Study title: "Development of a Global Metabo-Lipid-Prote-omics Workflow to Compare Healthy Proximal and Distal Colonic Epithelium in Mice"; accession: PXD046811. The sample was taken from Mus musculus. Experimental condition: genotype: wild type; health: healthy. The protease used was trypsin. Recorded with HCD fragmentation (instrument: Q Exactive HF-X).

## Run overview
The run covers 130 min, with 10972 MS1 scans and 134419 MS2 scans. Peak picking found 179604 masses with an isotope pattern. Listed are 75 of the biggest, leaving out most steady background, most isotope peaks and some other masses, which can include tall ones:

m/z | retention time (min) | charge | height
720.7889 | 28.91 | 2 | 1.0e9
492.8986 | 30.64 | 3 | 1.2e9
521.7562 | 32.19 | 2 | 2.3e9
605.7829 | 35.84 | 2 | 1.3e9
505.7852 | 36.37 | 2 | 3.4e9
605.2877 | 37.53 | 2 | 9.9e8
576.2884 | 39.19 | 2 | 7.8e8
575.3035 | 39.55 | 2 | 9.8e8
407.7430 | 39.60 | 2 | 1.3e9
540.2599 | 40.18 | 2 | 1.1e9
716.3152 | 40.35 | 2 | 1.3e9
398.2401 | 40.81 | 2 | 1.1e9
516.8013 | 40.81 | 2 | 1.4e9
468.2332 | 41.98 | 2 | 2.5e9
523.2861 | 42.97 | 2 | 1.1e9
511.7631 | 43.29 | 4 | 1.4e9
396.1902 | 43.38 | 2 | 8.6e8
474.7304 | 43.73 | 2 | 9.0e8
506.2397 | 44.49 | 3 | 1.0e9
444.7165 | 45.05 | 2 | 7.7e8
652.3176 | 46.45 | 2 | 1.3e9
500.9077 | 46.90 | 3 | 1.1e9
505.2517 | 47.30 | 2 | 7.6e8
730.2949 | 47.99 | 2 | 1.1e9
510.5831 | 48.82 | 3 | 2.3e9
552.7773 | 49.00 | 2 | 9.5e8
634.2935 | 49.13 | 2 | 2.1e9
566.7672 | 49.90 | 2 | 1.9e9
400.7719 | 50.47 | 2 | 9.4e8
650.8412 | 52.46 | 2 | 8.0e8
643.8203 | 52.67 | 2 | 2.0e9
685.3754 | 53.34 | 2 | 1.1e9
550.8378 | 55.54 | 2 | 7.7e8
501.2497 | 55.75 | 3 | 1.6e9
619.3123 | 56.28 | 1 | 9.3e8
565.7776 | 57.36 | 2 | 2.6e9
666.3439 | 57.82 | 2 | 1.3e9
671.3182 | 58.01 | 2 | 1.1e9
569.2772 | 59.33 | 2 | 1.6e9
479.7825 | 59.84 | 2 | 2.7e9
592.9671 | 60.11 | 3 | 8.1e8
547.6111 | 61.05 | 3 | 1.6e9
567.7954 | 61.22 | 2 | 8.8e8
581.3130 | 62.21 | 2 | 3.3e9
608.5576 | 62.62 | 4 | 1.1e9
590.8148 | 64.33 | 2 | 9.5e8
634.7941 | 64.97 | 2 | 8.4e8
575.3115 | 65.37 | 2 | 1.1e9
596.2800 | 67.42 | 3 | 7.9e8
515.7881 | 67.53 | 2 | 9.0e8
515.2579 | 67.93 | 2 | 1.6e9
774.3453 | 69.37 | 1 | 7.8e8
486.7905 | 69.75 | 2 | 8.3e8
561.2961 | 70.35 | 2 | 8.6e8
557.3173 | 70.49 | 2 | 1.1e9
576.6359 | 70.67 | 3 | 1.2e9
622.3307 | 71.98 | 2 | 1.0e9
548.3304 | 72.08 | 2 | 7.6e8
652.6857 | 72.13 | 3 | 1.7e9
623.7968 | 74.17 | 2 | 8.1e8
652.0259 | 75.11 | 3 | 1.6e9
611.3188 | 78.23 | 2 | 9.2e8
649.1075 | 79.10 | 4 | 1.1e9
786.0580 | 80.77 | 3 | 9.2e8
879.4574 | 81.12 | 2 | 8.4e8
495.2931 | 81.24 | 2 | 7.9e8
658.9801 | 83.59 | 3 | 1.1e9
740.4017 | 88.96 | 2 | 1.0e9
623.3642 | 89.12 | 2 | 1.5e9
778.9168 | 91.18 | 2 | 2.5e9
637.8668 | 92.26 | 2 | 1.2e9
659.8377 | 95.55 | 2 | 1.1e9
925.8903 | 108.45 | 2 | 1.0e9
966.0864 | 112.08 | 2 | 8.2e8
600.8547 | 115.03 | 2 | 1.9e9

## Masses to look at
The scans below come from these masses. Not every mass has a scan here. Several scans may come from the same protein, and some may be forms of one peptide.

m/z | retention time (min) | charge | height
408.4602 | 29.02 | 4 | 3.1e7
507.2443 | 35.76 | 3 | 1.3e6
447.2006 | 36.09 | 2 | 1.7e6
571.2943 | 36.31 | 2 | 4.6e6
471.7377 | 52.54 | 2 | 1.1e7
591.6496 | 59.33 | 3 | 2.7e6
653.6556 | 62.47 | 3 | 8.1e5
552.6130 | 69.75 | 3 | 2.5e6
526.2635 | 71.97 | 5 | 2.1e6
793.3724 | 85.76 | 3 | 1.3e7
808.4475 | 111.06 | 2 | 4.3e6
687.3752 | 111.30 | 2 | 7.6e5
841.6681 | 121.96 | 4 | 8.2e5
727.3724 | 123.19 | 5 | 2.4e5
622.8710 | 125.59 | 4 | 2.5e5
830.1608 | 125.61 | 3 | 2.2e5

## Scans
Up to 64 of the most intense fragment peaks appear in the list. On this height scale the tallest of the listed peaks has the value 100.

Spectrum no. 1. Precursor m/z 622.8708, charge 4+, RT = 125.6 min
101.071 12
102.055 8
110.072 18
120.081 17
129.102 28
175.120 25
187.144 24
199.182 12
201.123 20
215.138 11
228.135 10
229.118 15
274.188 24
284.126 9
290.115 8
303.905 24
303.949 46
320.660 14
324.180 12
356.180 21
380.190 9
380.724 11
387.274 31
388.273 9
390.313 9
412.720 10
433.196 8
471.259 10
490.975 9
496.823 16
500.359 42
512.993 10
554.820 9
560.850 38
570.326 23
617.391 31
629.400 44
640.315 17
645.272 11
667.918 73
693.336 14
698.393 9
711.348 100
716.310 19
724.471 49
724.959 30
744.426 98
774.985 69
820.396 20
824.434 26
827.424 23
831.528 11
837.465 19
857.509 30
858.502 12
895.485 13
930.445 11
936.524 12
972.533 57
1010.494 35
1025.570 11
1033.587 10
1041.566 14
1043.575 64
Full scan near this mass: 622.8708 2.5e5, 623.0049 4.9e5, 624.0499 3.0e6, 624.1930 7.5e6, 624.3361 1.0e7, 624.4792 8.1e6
Explained peaks: 101.071 Q immonium; 102.055 E immonium; 175.120 y1+; 471.259 b5+; 496.823 y9++; 560.850 y10++; 570.326 b6+; 617.391 y11++; 667.918 y12++; 698.393 b7+; 724.471 y13++; 774.985 y14++; 827.424 b8+; 831.528 y15++; 1041.566 b10+
Candidate: KAN(+0.98)GVVQELTLTLQALGLPRPLR - highly likely

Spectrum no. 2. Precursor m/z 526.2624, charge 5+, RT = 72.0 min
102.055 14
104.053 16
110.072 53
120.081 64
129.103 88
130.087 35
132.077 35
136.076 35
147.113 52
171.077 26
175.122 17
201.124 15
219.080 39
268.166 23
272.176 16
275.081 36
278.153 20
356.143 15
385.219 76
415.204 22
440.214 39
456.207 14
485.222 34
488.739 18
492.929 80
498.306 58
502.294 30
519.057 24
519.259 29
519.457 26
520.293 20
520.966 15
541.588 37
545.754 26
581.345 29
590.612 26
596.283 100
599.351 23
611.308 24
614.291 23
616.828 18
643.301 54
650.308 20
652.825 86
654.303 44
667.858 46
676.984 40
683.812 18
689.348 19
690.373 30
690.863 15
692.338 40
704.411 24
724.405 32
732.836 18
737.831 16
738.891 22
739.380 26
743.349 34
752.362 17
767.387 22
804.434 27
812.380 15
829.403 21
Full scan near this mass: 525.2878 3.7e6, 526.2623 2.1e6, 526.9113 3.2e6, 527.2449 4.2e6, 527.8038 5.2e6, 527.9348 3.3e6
Explained peaks: 102.055 E immonium; 104.053 M immonium; 110.072 H immonium; 120.081 F immonium; 129.103 y1-H2O+; 130.087 y1-NH3+; 147.113 y1+; 278.153 y2+; 385.219 b3+; 498.306 b4+; 541.588 y14+++; 581.345 b5-H2O+; 590.612 y15+++; 599.351 b5+; 614.291 y16+++; 643.301 y17+++; 650.308 y12++; 676.984 y18+++; 743.349 y13++
Candidate: RLDLTTSAFHWGDRAEAHGEVMK - almost certain

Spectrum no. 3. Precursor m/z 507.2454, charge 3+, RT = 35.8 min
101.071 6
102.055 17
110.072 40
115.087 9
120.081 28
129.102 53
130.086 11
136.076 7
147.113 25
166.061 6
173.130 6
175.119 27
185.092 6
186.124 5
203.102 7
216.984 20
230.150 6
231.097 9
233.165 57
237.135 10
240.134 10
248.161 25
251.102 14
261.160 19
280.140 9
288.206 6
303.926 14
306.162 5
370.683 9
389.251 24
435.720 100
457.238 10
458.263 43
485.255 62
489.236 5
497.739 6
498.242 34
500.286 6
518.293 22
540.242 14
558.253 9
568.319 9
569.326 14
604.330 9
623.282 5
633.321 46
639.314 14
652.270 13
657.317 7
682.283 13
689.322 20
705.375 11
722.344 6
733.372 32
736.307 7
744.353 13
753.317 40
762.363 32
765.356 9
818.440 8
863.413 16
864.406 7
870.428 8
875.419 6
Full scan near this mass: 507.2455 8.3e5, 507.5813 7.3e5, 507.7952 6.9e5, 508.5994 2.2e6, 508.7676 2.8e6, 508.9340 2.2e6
Explained peaks: 101.071 Q immonium; 102.055 a1+; 175.119 y1+; 185.092 b3-NH3++; 186.124 y3-H2O++; 230.150 a2+; 240.134 b2-H2O+; 288.206 y2+; 370.683 b7-H2O++; 389.251 y3+; 500.286 y4-H2O+; 518.293 y4+; 540.242 b5-H2O+; 558.253 b5+; 623.282 y11-NH3++; 633.321 y5+; 639.314 b6-H2O+; 657.317 b6+; 744.353 y6-H2O+; 762.363 y6+; 863.413 y7+
Candidate: EKQGDVTEDETIR - almost certain

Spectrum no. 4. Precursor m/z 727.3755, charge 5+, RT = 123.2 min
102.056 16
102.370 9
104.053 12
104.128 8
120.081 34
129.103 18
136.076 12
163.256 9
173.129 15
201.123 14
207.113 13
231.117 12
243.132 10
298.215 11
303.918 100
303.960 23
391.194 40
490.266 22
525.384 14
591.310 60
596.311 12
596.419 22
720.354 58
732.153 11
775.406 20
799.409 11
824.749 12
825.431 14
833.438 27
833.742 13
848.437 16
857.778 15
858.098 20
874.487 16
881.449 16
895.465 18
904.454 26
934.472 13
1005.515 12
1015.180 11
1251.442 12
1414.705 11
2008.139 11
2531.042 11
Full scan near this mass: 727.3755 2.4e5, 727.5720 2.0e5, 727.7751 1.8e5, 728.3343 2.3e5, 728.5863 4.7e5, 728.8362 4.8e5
Explained peaks: 102.056 E immonium; 104.053 M immonium; 120.081 F immonium; 173.129 int TV-CO; 201.123 int TV; 231.117 int VM; 243.132 int IE; 391.194 y3+; 490.266 y4+; 591.310 y5+; 720.354 y6+; 775.406 b7+; 824.749 b21+++; 833.438 y7+; 857.778 b22+++; 874.487 b8+; 881.449 b23+++; 904.454 y16++; 1005.515 b9+
Candidate: LRVFDSGVMVIELQTHKEEEMVASALETVSER - highly likely

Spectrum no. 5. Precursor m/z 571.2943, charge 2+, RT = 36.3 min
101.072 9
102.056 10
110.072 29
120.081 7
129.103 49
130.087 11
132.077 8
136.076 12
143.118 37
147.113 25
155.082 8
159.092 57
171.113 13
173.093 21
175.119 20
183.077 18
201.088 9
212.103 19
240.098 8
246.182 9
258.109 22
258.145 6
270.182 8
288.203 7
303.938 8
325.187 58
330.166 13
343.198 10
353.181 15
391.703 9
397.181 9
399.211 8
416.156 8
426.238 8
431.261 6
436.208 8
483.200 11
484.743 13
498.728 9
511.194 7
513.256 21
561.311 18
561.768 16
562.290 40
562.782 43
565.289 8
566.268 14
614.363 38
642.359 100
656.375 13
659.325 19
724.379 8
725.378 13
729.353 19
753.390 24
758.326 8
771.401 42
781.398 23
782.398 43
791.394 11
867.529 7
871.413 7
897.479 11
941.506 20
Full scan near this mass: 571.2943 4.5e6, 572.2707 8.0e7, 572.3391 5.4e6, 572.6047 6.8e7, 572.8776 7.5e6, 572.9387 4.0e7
Explained peaks: 101.072 Q immonium; 102.056 a1+; 129.103 y1-H2O+; 130.087 y1-NH3+; 147.113 y1+; 173.093 a2+; 183.077 b2-H2O+; 201.088 b2+; 240.098 b3-H2O+; 246.182 y2+; 258.109 b3+; 353.181 b4-H2O+; 397.181 int PNGQ; 431.261 y4+; 562.290 prec-H2O++; 562.782 prec-NH3++; 642.359 y6+; 753.390 y7-H2O+; 771.401 y7+; 941.506 y9+
Candidate: EAGIEPNGQVK - almost certain

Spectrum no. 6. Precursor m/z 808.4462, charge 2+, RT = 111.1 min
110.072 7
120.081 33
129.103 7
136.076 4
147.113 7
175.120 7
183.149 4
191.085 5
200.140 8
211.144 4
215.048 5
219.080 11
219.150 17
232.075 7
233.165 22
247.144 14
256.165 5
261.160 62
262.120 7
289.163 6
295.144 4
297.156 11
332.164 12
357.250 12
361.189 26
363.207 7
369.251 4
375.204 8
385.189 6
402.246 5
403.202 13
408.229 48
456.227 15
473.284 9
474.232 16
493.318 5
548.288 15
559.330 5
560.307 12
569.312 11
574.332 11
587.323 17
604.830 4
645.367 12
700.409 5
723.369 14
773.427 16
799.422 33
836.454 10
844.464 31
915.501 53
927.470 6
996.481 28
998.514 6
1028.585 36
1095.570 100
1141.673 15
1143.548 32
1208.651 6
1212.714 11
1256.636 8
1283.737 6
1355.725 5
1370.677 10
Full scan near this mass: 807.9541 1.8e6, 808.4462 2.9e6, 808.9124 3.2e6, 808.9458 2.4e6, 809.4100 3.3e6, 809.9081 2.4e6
Explained peaks: 120.081 F immonium; 175.120 y1+; 233.165 a2+; 261.160 b2+; 289.163 y2+; 297.156 int PAQ; 403.202 y3+; 408.229 b3+; 548.288 y9++; 604.830 y10++; 799.422 y6+; 998.514 y8+; 1095.570 y9+; 1208.651 y10+; 1355.725 y11+
Candidate: LFFLPAQPLWNNR - highly likely
Probable second peptide in the scan: SMLAALIAAQATALNR (2+, m/z 807.95): 219.080 b2+; 332.164 b3+; 402.246 y3+; 473.284 y4+; 574.332 y5+; 587.323 b6+; 645.367 y6+; 700.409 b7+; 773.427 y7+; 844.464 y8+; 915.501 y9+; 1028.585 y10+; 1141.673 y11+; 1212.714 y12+; 1283.737 y13+

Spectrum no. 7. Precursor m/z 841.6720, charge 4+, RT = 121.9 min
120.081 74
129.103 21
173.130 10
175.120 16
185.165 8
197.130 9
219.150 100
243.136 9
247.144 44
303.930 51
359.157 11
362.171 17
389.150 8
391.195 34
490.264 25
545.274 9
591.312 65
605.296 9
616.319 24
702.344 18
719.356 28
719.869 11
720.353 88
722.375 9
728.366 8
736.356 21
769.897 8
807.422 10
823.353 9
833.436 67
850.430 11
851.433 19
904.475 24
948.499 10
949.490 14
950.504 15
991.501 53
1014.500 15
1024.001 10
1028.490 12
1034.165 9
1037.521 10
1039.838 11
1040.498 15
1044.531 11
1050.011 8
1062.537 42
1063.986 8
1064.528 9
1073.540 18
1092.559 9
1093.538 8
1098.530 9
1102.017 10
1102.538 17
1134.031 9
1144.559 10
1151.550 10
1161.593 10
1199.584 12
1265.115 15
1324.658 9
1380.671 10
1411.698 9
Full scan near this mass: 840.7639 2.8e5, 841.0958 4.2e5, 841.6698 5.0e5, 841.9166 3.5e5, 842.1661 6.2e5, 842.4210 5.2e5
Relative to scan 4, the neutral mass is about 269.18 Da lighter. Recurring here: that scan's y3+, y4+, y5+, y6+ and y7+. Moved by the same mass: that scan's b8+ to 605.296 (b6+ here).
Explained peaks: 120.081 F immonium; 175.120 y1+; 219.150 a2+; 243.136 int IE; 247.144 b2+; 359.157 int DSGV; 362.171 b3+; 391.195 y3+; 490.264 y4+; 591.312 y5+; 605.296 b6+; 702.344 y6-H2O+; 720.353 y6+; 769.897 b14-H2O++; 833.436 y7+; 904.475 y8+; 948.499 b9+; 991.501 y9+; 1014.500 y18-H2O++; 1039.838 y28+++; 1044.531 y10-H2O+; 1062.537 y10+; 1102.017 b19++; 1151.550 b20++; 1161.593 y11+; 1199.584 y21-H2O++; 1265.115 y22++
Candidate: VFDSGVMVIELQTHKEEEMVASALETVSER - almost certain

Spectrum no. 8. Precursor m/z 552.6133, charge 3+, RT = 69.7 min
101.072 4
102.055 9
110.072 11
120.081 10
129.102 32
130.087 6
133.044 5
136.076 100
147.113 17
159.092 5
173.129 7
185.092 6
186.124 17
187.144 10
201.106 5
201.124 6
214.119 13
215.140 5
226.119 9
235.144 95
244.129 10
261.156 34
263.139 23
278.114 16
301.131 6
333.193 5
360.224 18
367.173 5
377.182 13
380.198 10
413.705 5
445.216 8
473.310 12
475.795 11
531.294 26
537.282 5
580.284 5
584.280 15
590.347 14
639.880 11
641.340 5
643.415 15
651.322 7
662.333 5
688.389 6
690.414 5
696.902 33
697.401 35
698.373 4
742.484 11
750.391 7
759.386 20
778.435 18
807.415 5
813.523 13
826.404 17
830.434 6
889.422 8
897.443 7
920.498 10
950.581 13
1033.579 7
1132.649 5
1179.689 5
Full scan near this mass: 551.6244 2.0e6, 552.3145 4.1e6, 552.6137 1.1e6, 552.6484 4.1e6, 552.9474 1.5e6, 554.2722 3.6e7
Explained peaks: 102.055 E immonium; 129.102 y1-H2O+; 130.087 y1-NH3+; 147.113 y1+; 159.092 W immonium; 333.193 y2+; 380.198 y6++; 413.705 b8++; 531.294 y4+; 584.280 b6+; 662.333 y5+; 759.386 y6+; 826.404 b8+; 830.434 y7+; 897.443 b9+
Candidate: GGRPSELEAPMPTWK - almost certain

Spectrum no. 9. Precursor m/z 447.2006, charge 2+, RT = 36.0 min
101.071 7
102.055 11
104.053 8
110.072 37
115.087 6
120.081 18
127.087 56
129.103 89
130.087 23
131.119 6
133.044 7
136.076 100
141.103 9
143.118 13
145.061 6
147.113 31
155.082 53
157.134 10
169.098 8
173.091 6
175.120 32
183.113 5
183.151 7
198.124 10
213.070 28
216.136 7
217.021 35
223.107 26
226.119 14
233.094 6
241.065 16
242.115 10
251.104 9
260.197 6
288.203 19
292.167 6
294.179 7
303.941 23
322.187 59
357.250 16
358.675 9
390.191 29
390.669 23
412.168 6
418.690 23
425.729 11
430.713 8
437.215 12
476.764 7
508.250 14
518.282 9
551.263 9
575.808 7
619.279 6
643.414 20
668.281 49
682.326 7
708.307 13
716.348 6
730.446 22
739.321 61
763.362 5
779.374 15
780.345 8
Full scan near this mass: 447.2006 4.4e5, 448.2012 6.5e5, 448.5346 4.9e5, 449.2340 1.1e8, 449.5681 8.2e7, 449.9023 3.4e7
Explained peaks: 120.081 F immonium; 127.087 a2+; 133.044 C(cam) immonium; 155.082 b2+; 175.120 y1+; 198.124 a3+; 226.119 b3+; 322.187 y2+; 418.690 y7++; 437.215 y3+; 508.250 y4+; 668.281 y5+; 739.321 y6+
Candidate: GPAC(+57.02)ADFR - almost certain

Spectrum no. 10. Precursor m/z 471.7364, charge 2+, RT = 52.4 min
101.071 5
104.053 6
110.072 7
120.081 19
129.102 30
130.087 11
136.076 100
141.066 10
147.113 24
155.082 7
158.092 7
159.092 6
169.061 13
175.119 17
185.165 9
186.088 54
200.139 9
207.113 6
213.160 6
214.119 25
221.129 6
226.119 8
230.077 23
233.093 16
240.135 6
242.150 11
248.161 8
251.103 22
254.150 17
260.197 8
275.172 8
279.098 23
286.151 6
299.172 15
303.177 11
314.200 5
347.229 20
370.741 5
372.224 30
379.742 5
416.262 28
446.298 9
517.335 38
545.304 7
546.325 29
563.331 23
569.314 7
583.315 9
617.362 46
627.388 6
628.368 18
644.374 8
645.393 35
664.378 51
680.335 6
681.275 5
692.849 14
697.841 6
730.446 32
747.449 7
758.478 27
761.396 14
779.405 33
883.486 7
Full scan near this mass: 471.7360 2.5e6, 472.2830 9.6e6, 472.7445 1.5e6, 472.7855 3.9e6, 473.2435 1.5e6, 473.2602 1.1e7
Explained peaks: 101.071 Q immonium; 120.081 F immonium; 136.076 Y immonium; 158.092 y1-NH3+; 175.119 y1+; 251.103 a2+; 279.098 b2+; 286.151 y2-NH3+; 303.177 y2+; 416.262 y3+; 563.331 y4+; 664.378 y5+; 761.396 y6-H2O+; 779.405 y6+
Candidate: YDTFIQR - almost certain

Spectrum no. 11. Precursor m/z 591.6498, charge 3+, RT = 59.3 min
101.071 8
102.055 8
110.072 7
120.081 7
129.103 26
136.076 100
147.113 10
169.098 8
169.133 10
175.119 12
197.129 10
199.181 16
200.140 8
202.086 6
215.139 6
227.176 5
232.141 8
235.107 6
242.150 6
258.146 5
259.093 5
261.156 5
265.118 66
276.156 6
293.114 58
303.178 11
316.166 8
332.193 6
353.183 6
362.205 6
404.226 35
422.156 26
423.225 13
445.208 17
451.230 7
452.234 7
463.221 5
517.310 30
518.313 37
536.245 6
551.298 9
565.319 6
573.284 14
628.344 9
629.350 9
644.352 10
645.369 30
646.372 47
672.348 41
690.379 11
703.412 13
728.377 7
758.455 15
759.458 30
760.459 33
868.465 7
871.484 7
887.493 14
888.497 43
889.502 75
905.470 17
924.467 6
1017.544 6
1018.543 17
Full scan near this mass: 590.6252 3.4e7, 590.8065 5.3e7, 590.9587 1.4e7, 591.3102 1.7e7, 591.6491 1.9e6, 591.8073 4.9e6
Explained peaks: 101.071 Q immonium; 102.055 E immonium; 129.103 y1-H2O+; 147.113 y1+; 261.156 y2+; 362.205 y3+; 551.298 y10++; 573.284 b4+; 644.352 a5+; 672.348 b5+; 690.379 y6+; 868.465 b7+; 905.470 y8+
Candidate: RWETVPVSQSLQTNK - highly likely
Probable second peptide in the scan: YEELQITAGR (2+, m/z 590.31): 175.119 y1+; 232.141 y2+; 293.114 b2+; 303.178 y3+; 404.226 y4+; 422.156 b3+; 517.310 y5+; 645.369 y6+; 758.455 y7+; 887.493 y8+

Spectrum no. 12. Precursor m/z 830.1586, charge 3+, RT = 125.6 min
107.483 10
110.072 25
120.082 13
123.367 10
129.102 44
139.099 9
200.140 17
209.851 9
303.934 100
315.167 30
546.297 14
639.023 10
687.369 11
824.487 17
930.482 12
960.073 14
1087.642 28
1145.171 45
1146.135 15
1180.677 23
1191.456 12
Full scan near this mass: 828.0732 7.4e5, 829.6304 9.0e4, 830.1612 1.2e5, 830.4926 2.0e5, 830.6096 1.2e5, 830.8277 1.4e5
Explained peaks: 200.140 b2+; 315.167 b3+; 824.487 prec-NH3+++; 960.073 y17++; 1087.642 y20++; 1145.171 y21++; 1180.677 y22++
Candidate: KAN(+0.98)GVVQELTLTLQALGLPRPLR - about even

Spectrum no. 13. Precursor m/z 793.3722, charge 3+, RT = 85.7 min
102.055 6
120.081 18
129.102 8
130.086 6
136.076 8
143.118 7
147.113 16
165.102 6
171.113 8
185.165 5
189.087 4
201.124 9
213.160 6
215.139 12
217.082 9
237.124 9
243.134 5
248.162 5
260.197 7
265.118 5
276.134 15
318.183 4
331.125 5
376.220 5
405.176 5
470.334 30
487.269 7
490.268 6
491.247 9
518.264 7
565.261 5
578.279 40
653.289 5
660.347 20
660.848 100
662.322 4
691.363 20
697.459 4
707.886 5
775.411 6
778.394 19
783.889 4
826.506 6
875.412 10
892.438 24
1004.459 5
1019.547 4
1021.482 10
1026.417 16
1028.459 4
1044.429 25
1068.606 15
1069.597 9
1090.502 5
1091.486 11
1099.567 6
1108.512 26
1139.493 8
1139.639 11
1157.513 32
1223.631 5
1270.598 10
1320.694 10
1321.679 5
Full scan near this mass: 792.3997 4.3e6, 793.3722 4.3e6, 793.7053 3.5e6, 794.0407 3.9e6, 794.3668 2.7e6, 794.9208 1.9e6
Explained peaks: 102.055 a1+; 120.081 F immonium; 129.102 y1-H2O+; 130.086 y1-NH3+; 147.113 y1+; 189.087 int TD-CO; 201.124 int LS; 215.139 a2+; 217.082 int TD; 237.124 y4-H2O++; 243.134 b2+; 248.162 y2+; 331.125 int SEN; 376.220 y3+; 491.247 y4+; 578.279 y5+; 653.289 b6+; 691.363 y6+; 778.394 y7+; 875.412 y8-NH3+; 892.438 y8+; 1004.459 y9-NH3+; 1021.482 y9+; 1026.417 b9-H2O+; 1044.429 b9+; 1090.502 y10-H2O+; 1091.486 y10-NH3+; 1108.512 y10+; 1139.493 b10-H2O+; 1157.513 b10+; 1270.598 b11+
Candidate: ELTDGHFEDILSENSISDQTK - almost certain

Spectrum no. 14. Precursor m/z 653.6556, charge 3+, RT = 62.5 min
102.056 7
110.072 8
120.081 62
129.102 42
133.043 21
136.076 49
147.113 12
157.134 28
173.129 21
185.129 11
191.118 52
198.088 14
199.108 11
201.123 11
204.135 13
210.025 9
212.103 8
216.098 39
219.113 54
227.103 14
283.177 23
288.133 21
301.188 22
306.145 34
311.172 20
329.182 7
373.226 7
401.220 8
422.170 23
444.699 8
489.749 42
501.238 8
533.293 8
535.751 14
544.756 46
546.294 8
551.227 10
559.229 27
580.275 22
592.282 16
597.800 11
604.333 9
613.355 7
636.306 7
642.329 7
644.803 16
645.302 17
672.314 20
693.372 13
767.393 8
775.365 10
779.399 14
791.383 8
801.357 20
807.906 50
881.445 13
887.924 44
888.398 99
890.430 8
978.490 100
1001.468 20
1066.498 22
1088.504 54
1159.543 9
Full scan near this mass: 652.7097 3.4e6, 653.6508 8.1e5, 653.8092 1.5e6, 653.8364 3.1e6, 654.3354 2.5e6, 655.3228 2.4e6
Explained peaks: 102.056 E immonium; 133.043 C(cam) immonium; 157.134 a2+; 185.129 b2+; 592.282 y17+++; 613.355 y12++; 693.372 y13++; 779.399 y15++; 807.906 y16++; 887.924 y17++
Candidate: ALC(+57.02)GGDC(+57.02)ATVLREPGGGLR - highly likely

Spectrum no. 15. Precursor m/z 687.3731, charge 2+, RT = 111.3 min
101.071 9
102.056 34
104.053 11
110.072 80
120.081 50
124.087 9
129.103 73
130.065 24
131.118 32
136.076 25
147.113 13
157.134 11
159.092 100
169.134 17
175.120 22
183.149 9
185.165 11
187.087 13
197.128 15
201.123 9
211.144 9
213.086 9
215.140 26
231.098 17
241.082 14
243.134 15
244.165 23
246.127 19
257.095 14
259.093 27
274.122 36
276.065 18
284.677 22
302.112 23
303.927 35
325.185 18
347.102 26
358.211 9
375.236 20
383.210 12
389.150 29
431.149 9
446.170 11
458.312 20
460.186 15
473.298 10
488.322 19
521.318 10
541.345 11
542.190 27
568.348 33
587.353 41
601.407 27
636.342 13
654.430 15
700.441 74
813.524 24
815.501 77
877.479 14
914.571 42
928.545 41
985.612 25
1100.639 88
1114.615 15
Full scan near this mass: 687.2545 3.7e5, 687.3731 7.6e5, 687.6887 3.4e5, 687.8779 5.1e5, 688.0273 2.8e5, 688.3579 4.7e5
Explained peaks: 175.120 y1+; 246.127 a2+; 274.122 b2+; 347.102 int C(+57.02)DA; 358.211 y3-NH3+; 375.236 y3+; 389.150 b3+; 446.170 int C(+57.02)DAV; 460.186 b4+; 488.322 y4+; 601.407 y5+; 815.501 y7+; 914.571 y8+; 985.612 y9+; 1100.639 y10+
Candidate: LC(+57.02)DAVDVLLSLR - highly likely

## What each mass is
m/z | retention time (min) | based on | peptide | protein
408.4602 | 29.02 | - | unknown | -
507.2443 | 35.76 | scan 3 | EKQGDVTEDETIR | Vps36
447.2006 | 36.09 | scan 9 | GPAC(+57.02)ADFR | Fam98c
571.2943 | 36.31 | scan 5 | EAGIEPNGQVK | Calml4
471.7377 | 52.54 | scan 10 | YDTFIQR | Calml4
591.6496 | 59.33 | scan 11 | RWETVPVSQSLQTNK | Vps36
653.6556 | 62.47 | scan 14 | ALC(+57.02)GGDC(+57.02)ATVLREPGGGLR | Fam98c
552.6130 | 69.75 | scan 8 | GGRPSELEAPMPTWK | Fam98c
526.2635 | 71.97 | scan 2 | RLDLTTSAFHWGDRAEAHGEVMK | Fam98c
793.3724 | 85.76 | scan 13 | ELTDGHFEDILSENSISDQTK | Serpinb5
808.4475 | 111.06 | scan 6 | LFFLPAQPLWNNR | Rad21
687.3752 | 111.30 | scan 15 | LC(+57.02)DAVDVLLSLR | Lss
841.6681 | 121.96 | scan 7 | VFDSGVMVIELQTHKEEEMVASALETVSER | Vps36
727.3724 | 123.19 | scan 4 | LRVFDSGVMVIELQTHKEEEMVASALETVSER | Vps36
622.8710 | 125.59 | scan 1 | KAN(+0.98)GVVQELTLTLQALGLPRPLR | Fam98c
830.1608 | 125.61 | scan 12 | KAN(+0.98)GVVQELTLTLQALGLPRPLR (uncertain) | Fam98c, if the peptide is right

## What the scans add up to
- Scans 1, 2, 8, 9 and 14: 5 peptides of Family with sequence similarity 98, member C (Fam98c, E9PYD1). These scans cover residues 25-32, 87-105, 140-162, 226-248 and 307-321 of its 344 residues. Scan 12 may belong here too.
- Scans 3, 4, 7 and 11: 4 peptides of Vacuolar protein-sorting-associated protein 36 (Vps36, Q91XD6). These scans cover residues 130-144, 204-216 and 303-334 of its 386 residues.
- Scans 5 and 10: 2 peptides of Calmodulin-like protein 4 (Calml4, Q91WQ9). These scans cover residues 128-145 of its 153 residues.